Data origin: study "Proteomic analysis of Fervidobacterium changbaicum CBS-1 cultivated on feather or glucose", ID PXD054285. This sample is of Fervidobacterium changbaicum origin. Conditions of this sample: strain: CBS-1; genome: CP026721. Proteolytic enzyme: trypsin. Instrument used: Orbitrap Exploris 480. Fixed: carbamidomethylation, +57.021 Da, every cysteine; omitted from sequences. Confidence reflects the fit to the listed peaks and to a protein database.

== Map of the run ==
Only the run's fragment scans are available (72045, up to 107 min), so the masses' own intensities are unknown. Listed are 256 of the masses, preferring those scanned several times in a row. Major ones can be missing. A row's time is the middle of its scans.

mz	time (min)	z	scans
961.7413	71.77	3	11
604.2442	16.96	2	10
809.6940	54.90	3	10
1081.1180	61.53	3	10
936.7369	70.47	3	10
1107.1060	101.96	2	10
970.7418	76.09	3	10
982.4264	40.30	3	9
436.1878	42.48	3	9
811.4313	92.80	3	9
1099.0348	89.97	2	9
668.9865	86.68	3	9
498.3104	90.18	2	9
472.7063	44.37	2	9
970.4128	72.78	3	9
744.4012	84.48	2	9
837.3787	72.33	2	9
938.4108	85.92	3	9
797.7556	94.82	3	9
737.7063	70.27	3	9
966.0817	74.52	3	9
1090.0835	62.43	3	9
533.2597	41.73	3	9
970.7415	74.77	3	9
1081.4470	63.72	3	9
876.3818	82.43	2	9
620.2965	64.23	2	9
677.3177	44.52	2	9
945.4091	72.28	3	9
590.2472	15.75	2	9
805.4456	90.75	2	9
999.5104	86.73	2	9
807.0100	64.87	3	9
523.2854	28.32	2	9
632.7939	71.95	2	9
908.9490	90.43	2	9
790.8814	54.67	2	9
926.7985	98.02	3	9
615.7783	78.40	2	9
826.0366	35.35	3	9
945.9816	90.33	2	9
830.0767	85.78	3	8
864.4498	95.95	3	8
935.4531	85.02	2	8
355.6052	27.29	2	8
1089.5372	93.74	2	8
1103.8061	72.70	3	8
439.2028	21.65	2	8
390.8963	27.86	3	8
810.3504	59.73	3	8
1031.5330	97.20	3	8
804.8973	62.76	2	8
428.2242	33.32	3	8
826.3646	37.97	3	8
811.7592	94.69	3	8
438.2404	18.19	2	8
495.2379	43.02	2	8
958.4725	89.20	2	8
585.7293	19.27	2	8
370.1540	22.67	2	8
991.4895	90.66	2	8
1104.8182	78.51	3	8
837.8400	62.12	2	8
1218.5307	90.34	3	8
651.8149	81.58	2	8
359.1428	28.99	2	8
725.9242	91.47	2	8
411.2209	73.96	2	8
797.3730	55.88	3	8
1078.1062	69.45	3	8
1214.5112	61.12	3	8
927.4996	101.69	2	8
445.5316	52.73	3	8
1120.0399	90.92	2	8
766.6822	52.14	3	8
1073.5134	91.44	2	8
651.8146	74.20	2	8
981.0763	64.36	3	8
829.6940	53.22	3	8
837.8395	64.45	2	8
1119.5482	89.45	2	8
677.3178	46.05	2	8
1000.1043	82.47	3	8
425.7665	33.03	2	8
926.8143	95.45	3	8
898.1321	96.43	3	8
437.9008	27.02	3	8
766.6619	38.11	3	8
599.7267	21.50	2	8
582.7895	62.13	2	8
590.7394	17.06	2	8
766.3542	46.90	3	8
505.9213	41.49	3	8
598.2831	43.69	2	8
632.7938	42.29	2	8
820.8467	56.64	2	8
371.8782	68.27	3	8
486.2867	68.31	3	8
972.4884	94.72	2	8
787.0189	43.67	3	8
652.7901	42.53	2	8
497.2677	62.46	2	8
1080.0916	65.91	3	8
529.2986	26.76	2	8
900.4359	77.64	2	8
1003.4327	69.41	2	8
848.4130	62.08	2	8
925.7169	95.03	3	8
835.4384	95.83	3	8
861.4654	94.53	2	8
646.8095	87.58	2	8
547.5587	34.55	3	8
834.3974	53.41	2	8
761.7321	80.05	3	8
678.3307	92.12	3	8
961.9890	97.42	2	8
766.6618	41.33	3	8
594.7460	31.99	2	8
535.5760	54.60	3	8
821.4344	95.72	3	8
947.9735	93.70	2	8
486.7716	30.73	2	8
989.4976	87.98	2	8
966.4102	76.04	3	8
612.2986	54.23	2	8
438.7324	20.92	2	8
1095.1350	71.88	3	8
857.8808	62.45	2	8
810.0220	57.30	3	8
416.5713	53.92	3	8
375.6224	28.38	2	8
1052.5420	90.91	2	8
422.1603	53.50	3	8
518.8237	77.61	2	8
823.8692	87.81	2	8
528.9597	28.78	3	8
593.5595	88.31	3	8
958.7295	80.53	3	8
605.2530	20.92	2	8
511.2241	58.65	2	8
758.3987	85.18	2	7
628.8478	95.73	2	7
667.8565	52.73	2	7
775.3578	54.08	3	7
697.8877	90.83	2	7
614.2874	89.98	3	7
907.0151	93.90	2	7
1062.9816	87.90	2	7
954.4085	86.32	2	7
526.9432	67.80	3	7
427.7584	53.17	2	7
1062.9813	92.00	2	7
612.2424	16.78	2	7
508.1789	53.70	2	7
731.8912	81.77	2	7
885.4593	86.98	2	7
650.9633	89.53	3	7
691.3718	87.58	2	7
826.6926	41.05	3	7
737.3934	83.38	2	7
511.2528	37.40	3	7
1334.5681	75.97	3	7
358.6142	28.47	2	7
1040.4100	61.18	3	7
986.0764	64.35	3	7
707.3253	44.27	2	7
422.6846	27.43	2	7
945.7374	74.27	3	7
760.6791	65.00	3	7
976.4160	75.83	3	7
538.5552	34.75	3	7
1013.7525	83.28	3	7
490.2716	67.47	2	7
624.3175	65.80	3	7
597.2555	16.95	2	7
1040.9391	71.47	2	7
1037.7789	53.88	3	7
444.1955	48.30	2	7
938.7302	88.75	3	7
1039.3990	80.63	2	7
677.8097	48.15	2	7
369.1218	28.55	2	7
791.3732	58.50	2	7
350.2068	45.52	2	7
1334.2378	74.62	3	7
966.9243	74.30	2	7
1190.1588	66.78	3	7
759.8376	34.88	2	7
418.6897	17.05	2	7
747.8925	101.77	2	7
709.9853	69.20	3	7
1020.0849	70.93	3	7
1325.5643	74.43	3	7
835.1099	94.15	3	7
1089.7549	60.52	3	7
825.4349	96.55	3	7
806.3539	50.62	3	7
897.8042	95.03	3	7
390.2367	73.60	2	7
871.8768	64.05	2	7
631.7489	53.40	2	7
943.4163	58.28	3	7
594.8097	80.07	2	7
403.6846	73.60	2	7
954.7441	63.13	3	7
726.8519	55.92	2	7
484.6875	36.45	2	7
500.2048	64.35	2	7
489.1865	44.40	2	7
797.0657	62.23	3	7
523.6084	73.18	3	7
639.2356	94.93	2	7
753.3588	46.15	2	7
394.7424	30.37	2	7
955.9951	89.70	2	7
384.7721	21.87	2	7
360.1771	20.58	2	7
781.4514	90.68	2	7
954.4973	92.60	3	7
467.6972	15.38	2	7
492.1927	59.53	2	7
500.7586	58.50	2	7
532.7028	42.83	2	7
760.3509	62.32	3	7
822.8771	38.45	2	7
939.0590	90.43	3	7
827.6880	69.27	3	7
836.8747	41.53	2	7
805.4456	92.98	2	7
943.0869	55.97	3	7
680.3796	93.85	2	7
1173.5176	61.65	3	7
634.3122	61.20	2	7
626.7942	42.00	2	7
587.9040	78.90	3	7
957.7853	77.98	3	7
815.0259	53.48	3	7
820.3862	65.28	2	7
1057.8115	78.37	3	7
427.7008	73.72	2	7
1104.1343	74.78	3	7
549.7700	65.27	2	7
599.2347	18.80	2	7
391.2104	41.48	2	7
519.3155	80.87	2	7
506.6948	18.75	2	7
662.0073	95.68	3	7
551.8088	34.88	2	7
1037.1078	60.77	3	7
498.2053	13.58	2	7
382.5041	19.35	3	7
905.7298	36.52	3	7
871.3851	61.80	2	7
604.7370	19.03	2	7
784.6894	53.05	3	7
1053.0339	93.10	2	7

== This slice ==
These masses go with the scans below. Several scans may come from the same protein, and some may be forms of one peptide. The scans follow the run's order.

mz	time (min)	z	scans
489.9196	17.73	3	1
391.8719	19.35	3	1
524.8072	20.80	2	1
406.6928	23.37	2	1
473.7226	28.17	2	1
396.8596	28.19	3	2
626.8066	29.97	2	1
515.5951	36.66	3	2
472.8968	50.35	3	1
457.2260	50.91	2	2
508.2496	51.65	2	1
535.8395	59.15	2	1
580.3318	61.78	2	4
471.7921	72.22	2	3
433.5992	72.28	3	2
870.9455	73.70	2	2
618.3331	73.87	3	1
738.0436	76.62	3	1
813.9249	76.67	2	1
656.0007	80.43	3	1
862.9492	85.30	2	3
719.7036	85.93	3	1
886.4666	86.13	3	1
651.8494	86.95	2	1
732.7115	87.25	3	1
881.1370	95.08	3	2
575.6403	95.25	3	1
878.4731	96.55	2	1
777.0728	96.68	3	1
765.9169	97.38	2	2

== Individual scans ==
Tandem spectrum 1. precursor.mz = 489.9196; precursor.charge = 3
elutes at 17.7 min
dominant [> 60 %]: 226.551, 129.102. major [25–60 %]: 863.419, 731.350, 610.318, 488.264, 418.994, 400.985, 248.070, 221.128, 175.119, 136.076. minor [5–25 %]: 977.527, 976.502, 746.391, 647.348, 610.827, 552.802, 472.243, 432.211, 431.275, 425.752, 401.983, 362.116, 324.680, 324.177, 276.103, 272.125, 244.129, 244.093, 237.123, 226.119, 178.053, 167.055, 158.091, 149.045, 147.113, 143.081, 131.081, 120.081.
Fragment annotation: 175.12 (y1 +R), 431.28 (y3 +KQ), 647.35 (y5 +SE), 324.18 (y5²⁺), 863.42 (y7 +SE), 432.21 (y7²⁺), 976.50 (y8 +L), 552.80 (y9²⁺ +K), 610.32 (y10²⁺ +D), 158.09 (y1-NH3), 221.13 (a2), 120.08 (imm F)
Putative peptide: TFDKLSESEKQR (prob. 99%)

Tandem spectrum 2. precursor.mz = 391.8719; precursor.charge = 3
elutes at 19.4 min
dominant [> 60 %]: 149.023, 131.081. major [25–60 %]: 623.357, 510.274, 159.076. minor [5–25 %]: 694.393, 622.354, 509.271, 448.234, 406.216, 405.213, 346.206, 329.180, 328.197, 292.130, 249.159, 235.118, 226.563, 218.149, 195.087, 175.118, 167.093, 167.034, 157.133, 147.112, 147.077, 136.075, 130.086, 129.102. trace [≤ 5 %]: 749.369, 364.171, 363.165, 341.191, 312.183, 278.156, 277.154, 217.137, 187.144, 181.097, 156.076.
Fragment annotation: 147.11 (y1 +K), 694.39 (y5), 195.09 (b2 +GH), 129.10 (y1-H2O), 130.09 (y1-NH3), 448.23 (b8-NH3²⁺), 167.09 (a2), 136.08 (imm Y)
Putative peptide: GHIDGYRIDK (prob. 40%)

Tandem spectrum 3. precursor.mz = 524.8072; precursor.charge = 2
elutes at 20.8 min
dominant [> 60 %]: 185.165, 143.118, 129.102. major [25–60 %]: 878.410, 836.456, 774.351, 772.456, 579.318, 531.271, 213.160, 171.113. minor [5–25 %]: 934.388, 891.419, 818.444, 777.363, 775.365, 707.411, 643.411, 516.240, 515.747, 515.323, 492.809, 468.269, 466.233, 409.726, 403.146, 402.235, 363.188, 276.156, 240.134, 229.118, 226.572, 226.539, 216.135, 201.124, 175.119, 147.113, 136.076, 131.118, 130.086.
Fragment annotation: 147.11 (y1 +K), 466.23 (y4 +TM(ox)A), 579.32 (y5 +L), 707.41 (y6 +K), 836.46 (y7 +E), 468.27 (y8²⁺ +V), 213.16 (b2 +LV), 129.10 (y1-H2O), 130.09 (y1-NH3), 201.12 (y2-NH3), 402.24 (y4-CH4SO), 515.32 (y5-CH4SO), 643.41 (y6-CH4SO), 772.46 (y7-CH4SO), 818.44 (y7-H2O), 409.73 (y7-H2O²⁺), 185.17 (a2), 492.81 (precursor-CH4SO²⁺)
Putative peptide: LVEKLTM(ox)AK (prob. 99%)

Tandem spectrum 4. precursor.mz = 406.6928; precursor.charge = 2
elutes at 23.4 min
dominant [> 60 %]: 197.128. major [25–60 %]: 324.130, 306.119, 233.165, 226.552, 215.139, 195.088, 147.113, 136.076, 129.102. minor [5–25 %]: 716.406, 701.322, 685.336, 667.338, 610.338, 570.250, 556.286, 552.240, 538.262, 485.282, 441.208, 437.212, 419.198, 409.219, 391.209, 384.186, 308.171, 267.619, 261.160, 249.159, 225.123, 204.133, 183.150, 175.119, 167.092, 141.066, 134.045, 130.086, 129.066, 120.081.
Fragment annotation: 134.05 (y1 +D), 384.19 (y3 +HI), 441.21 (y4 +G), 570.25 (y5 +E), 552.24 (y5-H2O), 225.12 (b2-H2O), 215.14 (a2)
Putative peptide: ELEGHID (prob. 95%)

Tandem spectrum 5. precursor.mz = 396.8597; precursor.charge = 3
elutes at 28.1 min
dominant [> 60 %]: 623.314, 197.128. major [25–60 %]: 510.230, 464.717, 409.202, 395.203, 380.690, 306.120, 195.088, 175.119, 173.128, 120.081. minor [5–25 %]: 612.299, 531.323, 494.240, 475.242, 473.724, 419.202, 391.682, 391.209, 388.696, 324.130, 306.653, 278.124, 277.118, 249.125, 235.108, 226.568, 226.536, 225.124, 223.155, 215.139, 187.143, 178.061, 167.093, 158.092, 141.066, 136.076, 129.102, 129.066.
Fragment annotation: 175.12 (y1 +R), 395.20 (y3 +GY), 510.23 (y4 +D), 623.31 (y5 +I), 380.69 (y6²⁺ +H), 409.20 (y7²⁺ +G), 473.72 (y8²⁺ +E), 158.09 (y1-NH3), 464.72 (y8-H2O²⁺), 225.12 (b2-H2O), 215.14 (a2), 167.09 (int GH-CO), 195.09 (int GH), 306.12 (int EGH-H2O), 324.13 (int EGH), 136.08 (imm Y)
Putative peptide: ELEGHIDGYR (prob. 99%)

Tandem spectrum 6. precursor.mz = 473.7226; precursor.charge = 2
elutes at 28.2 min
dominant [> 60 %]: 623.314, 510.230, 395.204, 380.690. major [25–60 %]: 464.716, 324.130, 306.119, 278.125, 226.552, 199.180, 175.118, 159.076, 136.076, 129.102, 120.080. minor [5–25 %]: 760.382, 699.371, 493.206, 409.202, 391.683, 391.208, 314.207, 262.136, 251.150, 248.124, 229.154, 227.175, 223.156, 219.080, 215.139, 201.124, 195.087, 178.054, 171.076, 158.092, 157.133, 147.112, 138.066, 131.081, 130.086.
Relative to scan 5, the neutral mass is about 242.13 Da lighter. Shared peaks include that scan's y1, y3, y4, y5, y6²⁺ and y7²⁺.
Fragment annotation: 175.12 (y1 +R), 395.20 (y3 +GY), 510.23 (y4 +D), 623.31 (y5 +I), 380.69 (y6²⁺ +H), 409.20 (y7²⁺ +G), 324.13 (b3 +EGH), 158.09 (y1-NH3), 493.21 (y4-NH3), 306.12 (b3-H2O), 159.08 (a2), 464.72 (precursor-H2O²⁺), 195.09 (int GH), 223.16 (int HI-CO), 251.15 (int HI), 136.08 (imm Y)
Putative peptide: EGHIDGYR (prob. 99%)

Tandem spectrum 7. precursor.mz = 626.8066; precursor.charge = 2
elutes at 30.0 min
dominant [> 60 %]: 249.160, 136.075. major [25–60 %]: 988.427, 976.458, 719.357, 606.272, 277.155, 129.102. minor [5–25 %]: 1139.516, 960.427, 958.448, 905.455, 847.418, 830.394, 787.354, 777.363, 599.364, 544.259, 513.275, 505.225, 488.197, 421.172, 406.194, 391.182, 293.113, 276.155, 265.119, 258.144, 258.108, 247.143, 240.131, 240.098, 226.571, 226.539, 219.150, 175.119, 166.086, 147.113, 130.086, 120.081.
Fragment annotation: 147.11 (y1 +K), 276.16 (y2 +E), 391.18 (y3 +D), 505.23 (y4 +N), 606.27 (y5 +T), 719.36 (y6 +I), 847.42 (y7 +Q), 976.46 (y8 +E), 1139.52 (y9 +Y), 277.16 (b2 +IY), 406.19 (b3 +E), 129.10 (y1-H2O), 130.09 (y1-NH3), 258.14 (y2-H2O), 488.20 (y4-NH3), 830.39 (y7-NH3), 958.45 (y8-H2O), 960.43 (b8-NH3), 249.16 (a2), 240.10 (int EQ-H2O), 258.11 (int EQ), 265.12 (int YE-CO), 293.11 (int YE), 421.17 (int YEQ), 136.08 (imm Y)
Putative peptide: IYEQITNDEK (prob. 99%)

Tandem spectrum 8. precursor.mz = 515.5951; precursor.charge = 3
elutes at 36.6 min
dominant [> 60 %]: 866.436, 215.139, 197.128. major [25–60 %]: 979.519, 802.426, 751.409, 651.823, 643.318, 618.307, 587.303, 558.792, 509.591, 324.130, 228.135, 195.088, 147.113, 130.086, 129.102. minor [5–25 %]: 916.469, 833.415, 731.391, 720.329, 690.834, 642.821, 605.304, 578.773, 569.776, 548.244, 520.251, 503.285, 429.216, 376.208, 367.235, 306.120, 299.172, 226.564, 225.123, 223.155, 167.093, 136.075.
Compared with scan 5, the neutral mass is about 356.21 Da heavier. Moved by the same mass, divided by the ion's charge: that scan's y3 to 751.41 (y6 here), y4 to 866.44 (y7 here), y5 to 979.52 (y8 here), y6²⁺ to 558.79 (y9²⁺ here), y7²⁺ to 587.30 (y10²⁺ here).
Fragment annotation: 147.11 (y1 +K), 751.41 (y6), 376.21 (y6²⁺), 866.44 (y7 +D), 979.52 (y8 +I), 558.79 (y9²⁺ +H), 587.30 (y10²⁺ +G), 651.82 (y11²⁺ +E), 129.10 (y1-H2O), 130.09 (y1-NH3), 642.82 (y11-H2O²⁺), 225.12 (b2-H2O), 548.24 (b5-H2O), 690.83 (b12-H2O²⁺), 215.14 (a2), 509.59 (precursor-H2O³⁺), 167.09 (int GH-CO), 195.09 (int GH), 306.12 (int EGH-H2O), 324.13 (int EGH), 136.08 (imm Y), 643.32 (y11-H2O²⁺+i)
Putative peptide: ELEGHIDGYRIDK (prob. 99%)

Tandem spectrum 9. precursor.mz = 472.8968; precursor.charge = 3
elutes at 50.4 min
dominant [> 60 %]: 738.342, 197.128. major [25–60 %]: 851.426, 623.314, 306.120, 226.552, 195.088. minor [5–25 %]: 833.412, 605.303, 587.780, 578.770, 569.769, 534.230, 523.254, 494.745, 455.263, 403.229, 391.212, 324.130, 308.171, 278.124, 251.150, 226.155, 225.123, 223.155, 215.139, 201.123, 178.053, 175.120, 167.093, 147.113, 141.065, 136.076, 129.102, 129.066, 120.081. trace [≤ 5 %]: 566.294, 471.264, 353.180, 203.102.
Compared with scan 8, the neutral mass is about 128.09 Da lighter. Moved by the same mass, divided by the ion's charge: scan 8's y6 to 623.31 (y5 here), y7 to 738.34 (y6 here), y8 to 851.43 (y7 here), y9²⁺ to 494.75 (y8²⁺ here), y10²⁺ to 523.25 (y9²⁺ here).
Fragment annotation: 403.23 (y3 +RID), 566.29 (y4 +Y), 623.31 (y5 +G), 738.34 (y6 +D), 851.43 (y7 +I), 494.75 (y8²⁺ +H), 523.25 (y9²⁺ +G), 587.78 (y10²⁺ +E), 605.30 (y5-H2O), 833.41 (y7-H2O), 578.77 (y10-H2O²⁺), 225.12 (b2-H2O), 215.14 (a2), 167.09 (int GH-CO), 195.09 (int GH), 223.16 (int HI-CO), 251.15 (int HI), 306.12 (int EGH-H2O), 308.17 (int GHI), 324.13 (int EGH), 136.08 (imm Y)
Putative peptide: ELEGHIDGYRID (prob. 99%)

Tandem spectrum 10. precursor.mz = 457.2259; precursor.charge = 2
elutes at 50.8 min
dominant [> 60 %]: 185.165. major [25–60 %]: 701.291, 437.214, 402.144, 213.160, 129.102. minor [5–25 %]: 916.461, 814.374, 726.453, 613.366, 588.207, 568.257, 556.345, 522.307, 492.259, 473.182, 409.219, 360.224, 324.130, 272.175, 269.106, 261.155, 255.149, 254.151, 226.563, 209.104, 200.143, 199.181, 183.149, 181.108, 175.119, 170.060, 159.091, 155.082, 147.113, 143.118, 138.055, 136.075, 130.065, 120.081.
Fragment annotation: 402.14 (y3 +HMD), 473.18 (y4 +A), 588.21 (y5 +D), 701.29 (y6 +L), 814.37 (y7 +L), 213.16 (b2 +VL), 185.17 (a2), 324.13 (int DAH), 437.21 (int LDAH)
Putative peptide: VLLDAHMD (prob. 99%)

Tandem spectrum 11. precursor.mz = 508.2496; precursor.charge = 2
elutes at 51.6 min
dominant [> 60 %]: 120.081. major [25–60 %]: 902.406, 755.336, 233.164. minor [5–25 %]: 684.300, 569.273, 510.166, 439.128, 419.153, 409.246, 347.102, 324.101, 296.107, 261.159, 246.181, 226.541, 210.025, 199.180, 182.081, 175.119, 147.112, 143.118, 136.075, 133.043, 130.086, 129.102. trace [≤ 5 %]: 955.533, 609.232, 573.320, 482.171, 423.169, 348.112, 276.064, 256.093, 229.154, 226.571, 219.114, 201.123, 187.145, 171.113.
Fragment annotation: 147.11 (y1 +K), 246.18 (y2 +V), 409.25 (y3 +Y), 569.27 (y4 +C), 684.30 (y5 +D), 755.34 (y6 +A), 902.41 (y7 +F), 261.16 (b2 +LF), 129.10 (y1-H2O), 130.09 (y1-NH3), 229.15 (y2-NH3), 233.16 (a2), 219.11 (int FA), 276.06 (int DC), 296.11 (int CY-CO), 324.10 (int CY), 347.10 (int ADC), 423.17 (int CYV), 439.13 (int DCY), 510.17 (int ADCY), 120.08 (imm F), 133.04 (imm C(cam)), 136.08 (imm Y)
Putative peptide: LFADCYVK (prob. 99%)

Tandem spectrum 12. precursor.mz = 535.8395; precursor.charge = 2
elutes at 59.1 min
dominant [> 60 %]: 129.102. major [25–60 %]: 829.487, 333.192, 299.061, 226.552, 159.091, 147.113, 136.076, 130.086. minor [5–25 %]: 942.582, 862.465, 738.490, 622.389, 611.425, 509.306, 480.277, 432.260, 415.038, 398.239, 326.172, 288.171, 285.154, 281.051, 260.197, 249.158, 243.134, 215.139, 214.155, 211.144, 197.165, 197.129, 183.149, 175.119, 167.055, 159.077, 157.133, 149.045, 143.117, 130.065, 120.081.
Fragment annotation: 147.11 (y1 +K), 333.19 (y2 +W), 432.26 (y3 +V), 829.49 (y7), 942.58 (y8 +L), 738.49 (b7), 129.10 (y1-H2O), 130.09 (y1-NH3), 509.31 (b5-NH3), 622.39 (b6-NH3), 285.15 (int LGN), 398.24 (int LGNL), 159.09 (imm W)
Putative peptide: KLGNLIVWK (prob. 99%)

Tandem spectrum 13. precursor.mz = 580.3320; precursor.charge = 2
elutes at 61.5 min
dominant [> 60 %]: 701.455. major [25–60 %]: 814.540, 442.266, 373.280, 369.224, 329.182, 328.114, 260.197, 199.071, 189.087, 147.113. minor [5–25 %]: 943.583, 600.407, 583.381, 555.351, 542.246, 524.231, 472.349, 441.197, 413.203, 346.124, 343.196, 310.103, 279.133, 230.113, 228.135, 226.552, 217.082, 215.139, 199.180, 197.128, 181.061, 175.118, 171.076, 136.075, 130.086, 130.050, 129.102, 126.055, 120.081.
Fragment annotation: 147.11 (y1 +K), 260.20 (y2 +L), 373.28 (y3 +I), 472.35 (y4 +V), 600.41 (y5 +Q), 701.46 (y6 +T), 814.54 (y7 +I), 943.58 (y8 +E), 217.08 (b2 +ES), 346.12 (b3 +E), 129.10 (y1-H2O), 130.09 (y1-NH3), 583.38 (y5-NH3), 199.07 (b2-H2O), 328.11 (b3-H2O), 441.20 (b4-H2O), 542.25 (b5-H2O), 189.09 (a2), 197.13 (int IT-H2O), 215.14 (int IT), 228.14 (int QV), 230.11 (int TQ), 329.18 (int TQV), 343.20 (int ITQ), 442.27 (int ITQV)
Putative peptide: ESEITQVILK (prob. 99%)

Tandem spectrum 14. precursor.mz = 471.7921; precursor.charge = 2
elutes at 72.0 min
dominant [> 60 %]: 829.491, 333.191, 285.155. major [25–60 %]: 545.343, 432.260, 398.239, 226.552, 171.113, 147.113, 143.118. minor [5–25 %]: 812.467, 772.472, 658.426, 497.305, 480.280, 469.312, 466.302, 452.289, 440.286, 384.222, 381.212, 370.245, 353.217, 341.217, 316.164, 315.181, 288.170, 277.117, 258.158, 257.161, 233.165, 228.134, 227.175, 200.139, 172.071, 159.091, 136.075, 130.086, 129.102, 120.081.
Relative to scan 12, this peptide measures about 128.09 Da lighter. The peaks in common include scan 12's y1, y2, y3 and y7.
Fragment annotation: 147.11 (y1 +K), 333.19 (y2 +W), 432.26 (y3 +V), 545.34 (y4 +I), 658.43 (y5 +L), 772.47 (y6 +N), 829.49 (y7 +G), 171.11 (b2 +LG), 285.16 (b3 +N), 398.24 (b4 +L), 129.10 (y1-H2O), 130.09 (y1-NH3), 315.18 (y2-H2O), 316.16 (y2-NH3), 812.47 (y7-NH3), 381.21 (b4-NH3), 143.12 (a2), 257.16 (a3), 370.25 (a4), 172.07 (int GN), 200.14 (int NL-CO), 227.18 (int LI), 228.13 (int NL), 341.22 (int NLI), 440.29 (int NLIV), 159.09 (imm W)
Putative peptide: LGNLIVWK (prob. 99%)

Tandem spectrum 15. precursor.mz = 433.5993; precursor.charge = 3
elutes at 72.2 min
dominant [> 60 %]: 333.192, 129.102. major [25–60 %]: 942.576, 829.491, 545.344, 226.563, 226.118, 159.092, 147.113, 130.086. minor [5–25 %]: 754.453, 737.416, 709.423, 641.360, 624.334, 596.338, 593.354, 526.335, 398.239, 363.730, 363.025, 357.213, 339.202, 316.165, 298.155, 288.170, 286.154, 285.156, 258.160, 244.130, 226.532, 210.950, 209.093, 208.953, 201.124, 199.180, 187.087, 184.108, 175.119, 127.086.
Against scan 12, this peptide measures about 228.11 Da heavier. Recurring here: that scan's y1, y2, y7 and y8.
Fragment annotation: 147.11 (y1 +K), 333.19 (y2 +W), 545.34 (y4 +IV), 829.49 (y7 +GNL), 942.58 (y8 +L), 593.35 (y10²⁺ +DK), 357.21 (b3 +IDK), 641.36 (b6 +LGN), 754.45 (b7 +L), 129.10 (y1-H2O), 130.09 (y1-NH3), 316.17 (y2-NH3), 339.20 (b3-H2O), 624.33 (b6-NH3), 737.42 (b7-NH3), 201.12 (a2), 244.13 (int DK), 258.16 (int VW-CO), 285.16 (int LGN), 286.15 (int VW), 398.24 (int LGNL), 159.09 (imm W)
Putative peptide: IDKLGNLIVWK (prob. 99%)

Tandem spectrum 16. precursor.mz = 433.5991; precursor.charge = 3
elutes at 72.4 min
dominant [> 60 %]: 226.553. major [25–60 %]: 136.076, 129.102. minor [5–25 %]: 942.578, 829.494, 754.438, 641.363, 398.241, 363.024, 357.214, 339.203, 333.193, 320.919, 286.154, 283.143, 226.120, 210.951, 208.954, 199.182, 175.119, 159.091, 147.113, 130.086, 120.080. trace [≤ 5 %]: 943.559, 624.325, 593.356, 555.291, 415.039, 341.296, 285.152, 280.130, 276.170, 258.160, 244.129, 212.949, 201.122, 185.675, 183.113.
The same precursor as scan 15 and at about the same time. The peaks in common include scan 15's b3, b6, y1, y2, y7, y8 and y10²⁺.
Fragment annotation: 147.11 (y1 +K), 333.19 (y2 +W), 829.49 (y7), 942.58 (y8 +L), 593.36 (y10²⁺ +DK), 357.21 (b3 +IDK), 641.36 (b6 +LGN), 129.10 (y1-H2O), 130.09 (y1-NH3), 339.20 (b3-H2O), 201.12 (a2), 398.24 (int LGNL), 159.09 (imm W)
Putative peptide: IDKLGNLIVWK (prob. 99%)

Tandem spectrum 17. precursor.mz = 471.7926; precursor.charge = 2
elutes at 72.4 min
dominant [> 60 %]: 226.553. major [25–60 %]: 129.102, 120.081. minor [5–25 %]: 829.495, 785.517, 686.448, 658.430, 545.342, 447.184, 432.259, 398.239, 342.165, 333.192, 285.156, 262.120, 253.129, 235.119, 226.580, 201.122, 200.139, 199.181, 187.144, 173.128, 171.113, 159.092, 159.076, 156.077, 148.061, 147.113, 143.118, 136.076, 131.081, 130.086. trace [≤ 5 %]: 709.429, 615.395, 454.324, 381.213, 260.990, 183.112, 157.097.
The same precursor as scan 14 and at about the same time. The peaks in common include that scan's b3, b4, y1, y2, y3, y4, y5 and y7.
Fragment annotation: 147.11 (y1 +K), 333.19 (y2 +W), 432.26 (y3 +V), 545.34 (y4 +I), 658.43 (y5 +L), 829.50 (y7 +GN), 171.11 (b2 +LG), 285.16 (b3 +N), 398.24 (b4 +L), 129.10 (y1-H2O), 130.09 (y1-NH3), 381.21 (b4-NH3), 143.12 (a2), 159.09 (imm W)
Putative peptide: LGNLIVWK (prob. 99%)

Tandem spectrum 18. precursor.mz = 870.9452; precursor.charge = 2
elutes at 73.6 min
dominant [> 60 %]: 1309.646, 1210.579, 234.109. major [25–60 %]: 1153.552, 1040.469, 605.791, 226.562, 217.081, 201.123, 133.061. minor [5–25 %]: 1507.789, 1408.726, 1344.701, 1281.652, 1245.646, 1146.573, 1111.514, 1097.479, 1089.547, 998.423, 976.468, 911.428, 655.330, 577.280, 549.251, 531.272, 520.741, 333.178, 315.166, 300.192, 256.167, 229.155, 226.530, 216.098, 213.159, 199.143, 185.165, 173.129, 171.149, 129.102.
Fragment annotation: 133.06 (y1 +N), 234.11 (y2 +T), 333.18 (y3 +V), 213.16 (b2 +VL), 911.43 (b8), 1040.47 (b9 +E), 520.74 (b9²⁺), 1153.55 (b10 +I), 577.28 (b10²⁺), 1210.58 (b11 +G), 605.79 (b11²⁺), 1309.65 (b12 +V), 655.33 (b12²⁺), 1408.73 (b13 +V), 1507.79 (b14 +V), 216.10 (y2-H2O), 217.08 (y2-NH3), 315.17 (y3-H2O), 976.47 (b9-CH4SO), 1146.57 (b11-CH4SO), 1245.65 (b12-CH4SO), 185.17 (a2), 1281.65 (a12), 171.15 (int VV-CO), 173.13 (int VT-CO), 199.14 (int VV), 201.12 (int VT), 256.17 (int GVV), 300.19 (int VVT)
Putative peptide: VLLDAHM(ox)DEIGVVVTN (prob. 99%)

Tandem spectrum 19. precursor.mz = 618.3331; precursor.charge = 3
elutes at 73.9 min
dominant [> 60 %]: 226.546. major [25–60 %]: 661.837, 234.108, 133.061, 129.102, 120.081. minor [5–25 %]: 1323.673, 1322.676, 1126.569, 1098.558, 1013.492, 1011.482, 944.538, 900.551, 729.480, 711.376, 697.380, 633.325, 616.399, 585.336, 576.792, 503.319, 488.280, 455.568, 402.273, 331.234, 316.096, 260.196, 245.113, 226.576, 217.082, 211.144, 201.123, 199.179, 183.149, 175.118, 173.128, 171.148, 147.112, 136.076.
Compared with scan 18, the neutral mass is about 112.10 Da heavier. Shared peaks include scan 18's y1 and y2. Moved by the same mass, divided by the ion's charge: scan 18's b9²⁺ to 576.79 (b10²⁺ here), b10²⁺ to 633.33 (b11²⁺ here), b11 to 1322.68 (b12 here), b11²⁺ to 661.84 (b12²⁺ here), b12²⁺ to 711.38 (b13²⁺ here).
Fragment annotation: 133.06 (y1 +N), 234.11 (y2 +T), 576.79 (b10²⁺), 633.33 (b11²⁺ +I), 1322.68 (b12 +G), 661.84 (b12²⁺), 711.38 (b13²⁺ +V), 217.08 (y2-NH3), 211.14 (b2-NH3), 1323.67 (b12+i)
Putative peptide: KVLLDAHMDEIGVVVTN (prob. 90%)

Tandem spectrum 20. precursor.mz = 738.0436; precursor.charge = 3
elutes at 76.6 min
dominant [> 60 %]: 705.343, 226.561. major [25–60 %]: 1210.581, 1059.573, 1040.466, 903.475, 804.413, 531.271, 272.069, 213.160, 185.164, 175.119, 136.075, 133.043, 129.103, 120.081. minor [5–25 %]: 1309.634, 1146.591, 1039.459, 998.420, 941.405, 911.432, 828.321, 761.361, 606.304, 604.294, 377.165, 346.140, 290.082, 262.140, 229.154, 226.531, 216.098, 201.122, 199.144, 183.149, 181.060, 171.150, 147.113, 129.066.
Compared with scan 18, the neutral mass is about 471.23 Da heavier. The peaks in common include scan 18's b2, b8, b9, b11 and b12. Moved by the same mass: scan 18's y1 to 604.29 (y5 here), y2 to 705.34 (y6 here), y3 to 804.41 (y7 here).
Fragment annotation: 147.11 (y1 +K), 262.14 (y2 +D), 377.17 (y3 +D), 604.29 (y5 +NI), 705.34 (y6 +T), 804.41 (y7 +V), 903.48 (y8 +V), 1059.57 (y10 +GV), 213.16 (b2 +VL), 911.43 (b8), 1040.47 (b9 +E), 1210.58 (b11 +IG), 1309.63 (b12 +V), 129.10 (y1-H2O), 185.16 (a2), 171.15 (int VV-CO), 199.14 (int VV), 201.12 (int VT), 216.10 (int TN)
Putative peptide: VLLDAHM(ox)DEIGVVVTNIDDK (prob. 99%)

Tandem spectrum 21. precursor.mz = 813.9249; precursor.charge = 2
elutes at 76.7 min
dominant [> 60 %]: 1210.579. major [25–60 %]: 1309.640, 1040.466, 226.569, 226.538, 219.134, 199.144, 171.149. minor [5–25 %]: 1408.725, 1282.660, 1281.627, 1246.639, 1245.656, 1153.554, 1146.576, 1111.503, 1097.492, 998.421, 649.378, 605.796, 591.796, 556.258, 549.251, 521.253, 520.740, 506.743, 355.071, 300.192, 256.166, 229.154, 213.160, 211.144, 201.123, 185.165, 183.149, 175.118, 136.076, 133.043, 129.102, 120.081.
Compared with scan 18, the neutral mass is about 114.04 Da lighter. The peaks in common include that scan's b2, b9, b9²⁺, b10, b11, b11²⁺, b12 and b13. Moved by the same mass: scan 18's y3 to 219.13 (y2 here).
Fragment annotation: 219.13 (y2 +VT), 213.16 (b2 +VL), 649.38 (b6), 1040.47 (b9 +M(ox)DE), 520.74 (b9²⁺), 1153.55 (b10 +I), 1210.58 (b11 +G), 605.80 (b11²⁺), 1309.64 (b12 +V), 1408.73 (b13 +V), 201.12 (y2-H2O), 300.19 (y3-H2O), 1146.58 (b11-CH4SO), 1245.66 (b12-CH4SO), 185.17 (a2), 171.15 (int VV-CO), 199.14 (int VV), 256.17 (int GVV)
Putative peptide: VLLDAHM(ox)DEIGVVVT (prob. 99%)

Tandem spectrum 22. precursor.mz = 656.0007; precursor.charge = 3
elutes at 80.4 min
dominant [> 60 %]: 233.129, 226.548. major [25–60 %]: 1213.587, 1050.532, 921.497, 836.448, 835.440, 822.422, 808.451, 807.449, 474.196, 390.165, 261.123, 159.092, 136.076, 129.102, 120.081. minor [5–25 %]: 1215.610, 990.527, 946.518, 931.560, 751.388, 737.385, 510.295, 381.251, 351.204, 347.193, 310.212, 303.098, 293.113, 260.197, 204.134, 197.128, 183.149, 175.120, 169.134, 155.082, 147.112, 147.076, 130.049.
Fragment annotation: none made
Putative peptide: no peptide assigned

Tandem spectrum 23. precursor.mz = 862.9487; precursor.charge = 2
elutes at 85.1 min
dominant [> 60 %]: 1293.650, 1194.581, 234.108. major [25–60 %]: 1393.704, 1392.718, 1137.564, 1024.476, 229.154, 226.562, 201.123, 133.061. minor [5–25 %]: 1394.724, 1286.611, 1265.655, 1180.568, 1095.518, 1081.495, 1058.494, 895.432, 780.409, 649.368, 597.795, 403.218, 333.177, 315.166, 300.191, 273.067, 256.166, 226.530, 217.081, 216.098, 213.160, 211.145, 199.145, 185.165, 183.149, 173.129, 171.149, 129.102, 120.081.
Compared with scan 18, the neutral mass is about 15.99 Da lighter. The peaks in common include scan 18's b2, y1, y2 and y3. Shifted by that mass, divided by the ion's charge: scan 18's b8 to 895.43, b9 to 1024.48, b10 to 1137.56, b11 to 1194.58, b11²⁺ to 597.80.
Fragment annotation: 133.06 (y1 +N), 234.11 (y2 +T), 333.18 (y3 +V), 213.16 (b2 +VL), 649.37 (b6), 780.41 (b7 +M), 895.43 (b8 +D), 1024.48 (b9 +E), 1137.56 (b10 +I), 1194.58 (b11 +G), 597.80 (b11²⁺), 1293.65 (b12 +V), 1392.72 (b13 +V), 216.10 (y2-H2O), 217.08 (y2-NH3), 315.17 (y3-H2O), 185.17 (a2), 1265.66 (a12), 171.15 (int VV-CO), 173.13 (int VT-CO), 199.15 (int VV), 201.12 (int VT), 256.17 (int GVV), 300.19 (int VVT)
Putative peptide: VLLDAHMDEIGVVVTN (prob. 99%)

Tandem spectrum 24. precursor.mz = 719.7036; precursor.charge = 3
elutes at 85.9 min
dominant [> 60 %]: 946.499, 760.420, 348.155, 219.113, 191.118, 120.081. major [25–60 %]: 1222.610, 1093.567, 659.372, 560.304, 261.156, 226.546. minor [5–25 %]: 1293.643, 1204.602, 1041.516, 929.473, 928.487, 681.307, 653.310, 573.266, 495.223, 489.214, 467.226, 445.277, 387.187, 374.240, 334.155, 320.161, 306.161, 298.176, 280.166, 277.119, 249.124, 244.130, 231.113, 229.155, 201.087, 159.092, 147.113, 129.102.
Fragment annotation: 147.11 (y1 +K), 1222.61 (y12), 387.19 (y4-NH3), 1204.60 (y12-H2O), 129.10 (a2), 120.08 (imm F)
Putative peptide: VGIAFQYRDDILGTFGGEAK (prob. 35%)

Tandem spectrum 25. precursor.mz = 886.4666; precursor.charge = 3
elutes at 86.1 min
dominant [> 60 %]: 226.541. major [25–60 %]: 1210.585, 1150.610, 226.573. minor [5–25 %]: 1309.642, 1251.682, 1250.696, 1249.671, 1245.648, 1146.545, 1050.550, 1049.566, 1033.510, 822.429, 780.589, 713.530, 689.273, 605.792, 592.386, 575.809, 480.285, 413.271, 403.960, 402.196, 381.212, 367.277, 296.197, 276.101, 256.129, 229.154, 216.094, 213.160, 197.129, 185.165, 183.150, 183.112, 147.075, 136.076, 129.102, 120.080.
Relative to scan 20, this peptide measures about 445.27 Da heavier. The peaks in common include scan 20's b2, b11 and b12. Moved by the same mass: scan 20's y1 to 592.39 (y5 here), y3 to 822.43 (y7 here), y5 to 1049.57 (y9 here), y6 to 1150.61 (y10 here), y7 to 1249.67 (y11 here).
Fragment annotation: 592.39 (y5), 822.43 (y7 +DD), 1049.57 (y9 +NI), 1150.61 (y10 +T), 575.81 (y10²⁺), 1249.67 (y11 +V), 213.16 (b2 +VL), 1210.59 (b11), 605.79 (b11²⁺), 1309.64 (b12 +V), 1033.51 (b19²⁺), 129.10 (y1-H2O), 1245.65 (b12-CH4SO), 185.17 (a2), 120.08 (imm F)
Putative peptide: VLLDAHM(ox)DEIGVVVTNIDDKGFLK (prob. 90%)

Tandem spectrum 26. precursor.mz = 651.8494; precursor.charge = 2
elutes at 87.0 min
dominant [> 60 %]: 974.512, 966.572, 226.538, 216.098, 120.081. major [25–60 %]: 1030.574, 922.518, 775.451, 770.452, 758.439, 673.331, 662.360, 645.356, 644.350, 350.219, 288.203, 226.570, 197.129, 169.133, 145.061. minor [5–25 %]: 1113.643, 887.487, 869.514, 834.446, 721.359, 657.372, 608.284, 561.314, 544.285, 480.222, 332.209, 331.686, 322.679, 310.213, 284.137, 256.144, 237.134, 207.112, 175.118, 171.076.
Fragment annotation: 175.12 (y1 +R), 288.20 (y2 +I), 645.36 (y5 +IED), 758.44 (y6 +I), 887.49 (y7 +E), 974.51 (y8 +S), 145.06 (b2 +SG), 216.10 (b3 +A)
Putative peptide: SGALSEIIEDIR (prob. 99%)
Likely interfering peptide: HVLPNTIFPVLIQASM(ox)R, charge 3, m/z 651.36; its peaks: 237.13 (b2), 350.22 (b3), 480.22 (y4), 561.31 (b5), 608.28 (y5), 662.36 (b6), 834.45 (y7), 922.52 (b8), 1030.57 (y9)

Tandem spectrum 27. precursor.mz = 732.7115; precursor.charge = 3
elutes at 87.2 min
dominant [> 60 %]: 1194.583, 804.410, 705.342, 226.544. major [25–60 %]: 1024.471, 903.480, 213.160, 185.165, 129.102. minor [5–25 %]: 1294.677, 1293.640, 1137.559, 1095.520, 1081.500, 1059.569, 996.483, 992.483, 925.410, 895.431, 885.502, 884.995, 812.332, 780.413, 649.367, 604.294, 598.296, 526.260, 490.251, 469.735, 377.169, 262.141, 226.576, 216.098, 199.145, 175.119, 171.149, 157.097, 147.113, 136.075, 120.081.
Against scan 20, the neutral mass is about 16.00 Da lighter. Recurring here: scan 20's y1, y2, y3, y5, y6, y7, y8 and y10. Moved by the same mass: scan 20's b8 to 895.43, b9 to 1024.47, b11 to 1194.58, b12 to 1293.64.
Fragment annotation: 147.11 (y1 +K), 262.14 (y2 +D), 377.17 (y3 +D), 490.25 (y4 +I), 604.29 (y5 +N), 705.34 (y6 +T), 804.41 (y7 +V), 903.48 (y8 +V), 1059.57 (y10 +GV), 992.48 (y18²⁺), 213.16 (b2 +VL), 649.37 (b6), 780.41 (b7 +M), 895.43 (b8 +D), 1024.47 (b9 +E), 1137.56 (b10 +I), 1194.58 (b11 +G), 1293.64 (b12 +V), 129.10 (y1-H2O), 185.17 (a2), 996.48 (a9), 157.10 (int GV), 171.15 (int VV-CO), 199.15 (int VV), 216.10 (int TN)
Putative peptide: VLLDAHMDEIGVVVTNIDDK (prob. 99%)

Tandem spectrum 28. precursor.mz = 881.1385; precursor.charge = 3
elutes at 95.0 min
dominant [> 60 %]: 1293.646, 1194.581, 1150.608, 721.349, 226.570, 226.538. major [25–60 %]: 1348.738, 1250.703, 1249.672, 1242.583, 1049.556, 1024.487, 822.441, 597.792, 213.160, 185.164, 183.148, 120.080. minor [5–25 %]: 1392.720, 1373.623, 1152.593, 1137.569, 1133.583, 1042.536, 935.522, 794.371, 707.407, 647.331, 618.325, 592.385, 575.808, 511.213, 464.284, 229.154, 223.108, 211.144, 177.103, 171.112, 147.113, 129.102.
Compared with scan 25, this peptide measures about 15.98 Da lighter. The peaks in common include scan 25's b2, y5, y7, y9, y10, y10²⁺ and y11. Shifted by that mass, divided by the ion's charge: scan 25's b11 to 1194.58, b11²⁺ to 597.79, b12 to 1293.65.
Fragment annotation: 147.11 (y1 +K), 464.28 (y4 +GFL), 592.39 (y5 +K), 707.41 (y6 +D), 822.44 (y7 +D), 935.52 (y8 +I), 1049.56 (y9 +N), 1150.61 (y10 +T), 575.81 (y10²⁺), 1249.67 (y11 +V), 1348.74 (y12 +V), 213.16 (b2 +VL), 1024.49 (b9), 1137.57 (b10 +I), 1194.58 (b11 +G), 597.79 (b11²⁺), 1293.65 (b12 +V), 647.33 (b12²⁺), 1392.72 (b13 +V), 129.10 (y1-H2O), 1133.58 (y10-NH3), 185.16 (a2), 171.11 (int IG), 120.08 (imm F)
Putative peptide: VLLDAHMDEIGVVVTNIDDKGFLK (prob. 99%)

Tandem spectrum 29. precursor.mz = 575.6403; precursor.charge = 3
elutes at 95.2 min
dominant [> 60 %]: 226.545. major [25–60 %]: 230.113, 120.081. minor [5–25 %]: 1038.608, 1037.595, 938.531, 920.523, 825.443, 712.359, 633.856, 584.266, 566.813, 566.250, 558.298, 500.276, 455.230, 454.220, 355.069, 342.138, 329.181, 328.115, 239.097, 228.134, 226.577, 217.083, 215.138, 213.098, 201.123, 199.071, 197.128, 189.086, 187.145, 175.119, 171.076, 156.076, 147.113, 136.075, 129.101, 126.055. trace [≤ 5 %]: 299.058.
Against scan 13, the neutral mass is about 565.25 Da heavier. Recurring here: that scan's b2. Shifted by that mass: that scan's y1 to 712.36 (y6 here), y2 to 825.44 (y7 here), y3 to 938.53 (y8 here), y4 to 1037.60 (y9 here).
Fragment annotation: 156.08 (y1 +H), 213.10 (y2 +G), 342.14 (y3 +E), 455.23 (y4 +L), 584.27 (y5 +E), 712.36 (y6 +K), 825.44 (y7 +L), 938.53 (y8 +I), 1037.60 (y9 +V), 633.86 (y11²⁺ +TQ), 217.08 (b2 +ES), 566.25 (y5-H2O), 920.52 (y8-H2O), 199.07 (b2-H2O), 328.12 (b3-H2O), 189.09 (a2), 329.18 (int TQV)
Putative peptide: ESEITQVILKELEGH (prob. 99%)

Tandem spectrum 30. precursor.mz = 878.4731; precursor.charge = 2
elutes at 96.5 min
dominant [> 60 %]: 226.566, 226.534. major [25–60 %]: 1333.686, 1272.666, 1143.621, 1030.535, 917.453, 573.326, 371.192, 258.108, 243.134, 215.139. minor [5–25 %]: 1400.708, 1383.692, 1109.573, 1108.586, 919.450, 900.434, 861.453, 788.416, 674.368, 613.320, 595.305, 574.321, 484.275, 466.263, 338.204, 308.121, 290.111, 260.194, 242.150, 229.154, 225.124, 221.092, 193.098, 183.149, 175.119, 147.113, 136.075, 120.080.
Fragment annotation: 147.11 (y1 +K), 260.19 (y2 +L), 573.33 (y5 +PDT), 674.37 (y6 +T), 788.42 (y7 +N), 917.45 (y8 +E), 1030.54 (y9 +I), 1143.62 (y10 +L), 1272.67 (y11 +E), 1400.71 (y12 +Q), 243.13 (b2 +EL), 484.28 (b4 +LQ), 613.32 (b5 +E), 900.43 (y8-NH3), 1383.69 (y12-NH3), 225.12 (b2-H2O), 338.20 (b3-H2O), 466.26 (b4-H2O), 595.31 (b5-H2O), 215.14 (a2), 242.15 (int LQ), 258.11 (int QE), 371.19 (int LQE)
Putative peptide: ELLQELIENTPDTLK (prob. 99%)

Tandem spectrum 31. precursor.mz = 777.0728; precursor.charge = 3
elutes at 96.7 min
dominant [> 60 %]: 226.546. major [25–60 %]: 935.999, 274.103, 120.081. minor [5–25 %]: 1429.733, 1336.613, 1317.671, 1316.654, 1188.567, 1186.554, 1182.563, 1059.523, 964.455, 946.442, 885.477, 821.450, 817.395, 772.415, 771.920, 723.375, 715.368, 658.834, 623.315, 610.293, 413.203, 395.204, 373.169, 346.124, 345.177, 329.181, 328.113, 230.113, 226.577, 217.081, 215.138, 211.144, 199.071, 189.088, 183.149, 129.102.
Relative to scan 29, this peptide measures about 604.30 Da heavier. Shared peaks include scan 29's b2. Shifted by that mass: that scan's y2 to 817.40 (y7 here), y3 to 946.44 (y8 here), y4 to 1059.52 (y9 here), y5 to 1188.57 (y10 here), y6 to 1316.65 (y11 here).
Fragment annotation: 395.20 (y3 +GYR), 623.32 (y5 +ID), 817.40 (y7 +GH), 946.44 (y8 +E), 1059.52 (y9 +L), 1188.57 (y10 +E), 1316.65 (y11 +K), 658.83 (y11²⁺), 1429.73 (y12 +L), 715.37 (y12²⁺), 771.92 (y13²⁺ +I), 821.45 (y14²⁺ +V), 885.48 (y15²⁺ +Q), 936.00 (y16²⁺ +T), 217.08 (b2 +ES), 346.12 (b3 +E), 199.07 (b2-H2O), 328.11 (b3-H2O), 189.09 (a2), 329.18 (int TQV)
Putative peptide: ESEITQVILKELEGHIDGYR (prob. 99%)

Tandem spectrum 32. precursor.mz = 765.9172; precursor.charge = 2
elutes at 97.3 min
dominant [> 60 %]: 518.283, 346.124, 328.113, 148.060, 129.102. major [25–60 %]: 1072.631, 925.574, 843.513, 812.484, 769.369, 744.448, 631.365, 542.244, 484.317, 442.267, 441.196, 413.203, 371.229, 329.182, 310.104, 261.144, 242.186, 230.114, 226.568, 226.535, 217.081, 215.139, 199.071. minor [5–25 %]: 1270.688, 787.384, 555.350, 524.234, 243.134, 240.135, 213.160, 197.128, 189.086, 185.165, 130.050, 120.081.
Compared with scan 29, this peptide measures about 194.08 Da lighter. Recurring here: that scan's b2. Moved by the same mass: that scan's y3 to 148.06 (y1 here), y4 to 261.14 (y2 here), y6 to 518.28 (y4 here), y7 to 631.37 (y5 here), y8 to 744.45 (y6 here).
Fragment annotation: 148.06 (y1 +E), 261.14 (y2 +L), 518.28 (y4 +KE), 631.37 (y5 +L), 744.45 (y6 +I), 843.51 (y7 +V), 1072.63 (y9 +TQ), 217.08 (b2 +ES), 346.12 (b3 +E), 787.38 (b7), 1270.69 (b11), 130.05 (y1-H2O), 243.13 (y2-H2O), 199.07 (b2-H2O), 328.11 (b3-H2O), 441.20 (b4-H2O), 542.24 (b5-H2O), 769.37 (b7-H2O), 189.09 (a2), 185.17 (int VI-CO), 197.13 (int IT-H2O), 213.16 (int VI), 215.14 (int IT), 230.11 (int TQ), 242.19 (int LK), 329.18 (int TQV), 371.23 (int LKE), 442.27 (int ITQV)
Putative peptide: ESEITQVILKELE (prob. 99%)

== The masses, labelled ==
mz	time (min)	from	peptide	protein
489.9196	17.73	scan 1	TFDKLSESEKQR	Polyprenyl synthetase family protein (A0ABX5QTJ6)
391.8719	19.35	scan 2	GHIDGYRIDK (only a guess)	M42 family peptidase (A0AAE5XCM4), if the peptide is right
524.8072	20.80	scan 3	LVEKLTM(ox)AK	M42 family peptidase (A0AAE5XCM4)
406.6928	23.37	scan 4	ELEGHID	M42 family peptidase (A0AAE5XCM4)
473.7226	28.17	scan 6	EGHIDGYR	M42 family peptidase (A0AAE5XCM4)
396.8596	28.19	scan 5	ELEGHIDGYR	M42 family peptidase (A0AAE5XCM4)
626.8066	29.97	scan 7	IYEQITNDEK	Polyprenyl synthetase family protein (A0ABX5QTJ6)
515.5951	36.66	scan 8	ELEGHIDGYRIDK	M42 family peptidase (A0AAE5XCM4)
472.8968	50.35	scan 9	ELEGHIDGYRID	M42 family peptidase (A0AAE5XCM4)
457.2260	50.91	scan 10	VLLDAHMD	M42 family peptidase (A0AAE5XCM4)
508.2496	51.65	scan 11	LFADCYVK	Polyprenyl synthetase family protein (A0ABX5QTJ6)
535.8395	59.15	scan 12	KLGNLIVWK	M42 family peptidase (A0AAE5XCM4)
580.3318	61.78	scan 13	ESEITQVILK	M42 family peptidase (A0AAE5XCM4)
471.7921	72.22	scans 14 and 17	LGNLIVWK	M42 family peptidase (A0AAE5XCM4)
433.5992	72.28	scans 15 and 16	IDKLGNLIVWK	M42 family peptidase (A0AAE5XCM4)
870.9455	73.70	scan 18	VLLDAHM(ox)DEIGVVVTN	M42 family peptidase (A0AAE5XCM4)
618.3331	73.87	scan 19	KVLLDAHMDEIGVVVTN	M42 family peptidase (A0AAE5XCM4)
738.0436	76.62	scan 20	VLLDAHM(ox)DEIGVVVTNIDDK	M42 family peptidase (A0AAE5XCM4)
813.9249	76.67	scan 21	VLLDAHM(ox)DEIGVVVT	M42 family peptidase (A0AAE5XCM4)
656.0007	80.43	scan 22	unlabelled	-
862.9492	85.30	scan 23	VLLDAHMDEIGVVVTN	M42 family peptidase (A0AAE5XCM4)
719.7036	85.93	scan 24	VGIAFQYRDDILGTFGGEAK (only a guess)	Polyprenyl synthetase family protein (A0ABX5QTJ6), if the peptide is right
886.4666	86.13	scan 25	VLLDAHM(ox)DEIGVVVTNIDDKGFLK	M42 family peptidase (A0AAE5XCM4)
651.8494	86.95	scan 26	SGALSEIIEDIR	Polyprenyl synthetase family protein (A0ABX5QTJ6)
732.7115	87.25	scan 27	VLLDAHMDEIGVVVTNIDDK	M42 family peptidase (A0AAE5XCM4)
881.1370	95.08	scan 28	VLLDAHMDEIGVVVTNIDDKGFLK	M42 family peptidase (A0AAE5XCM4)
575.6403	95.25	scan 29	ESEITQVILKELEGH	M42 family peptidase (A0AAE5XCM4)
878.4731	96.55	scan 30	ELLQELIENTPDTLK	Polyprenyl synthetase family protein (A0ABX5QTJ6)
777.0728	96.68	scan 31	ESEITQVILKELEGHIDGYR	M42 family peptidase (A0AAE5XCM4)
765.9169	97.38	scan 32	ESEITQVILKELE	M42 family peptidase (A0AAE5XCM4)

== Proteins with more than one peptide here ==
- Scans 1, 7, 11, 26 and 30: 5 peptides of Polyprenyl synthetase family protein (CBS1_09195, A0ABX5QTJ6). These scans cover residues 24-38, 115-124, 163-170, 273-284 and 309-320 of its 357 residues. Scan 24 may belong here too.
- Scans 3, 4, 5, 6, 8, 9, 10, 12, 13, 14, 15, 16, 17, 18, 19, 20, 21, 23, 25, 27, 28, 29, 31 and 32: 19 peptides of M42 family peptidase (CBS1_07220, A0AAE5XCM4). These scans cover residues 4-12, 18-48 and 55-79 of its 334 residues. Scan 2 may belong here too.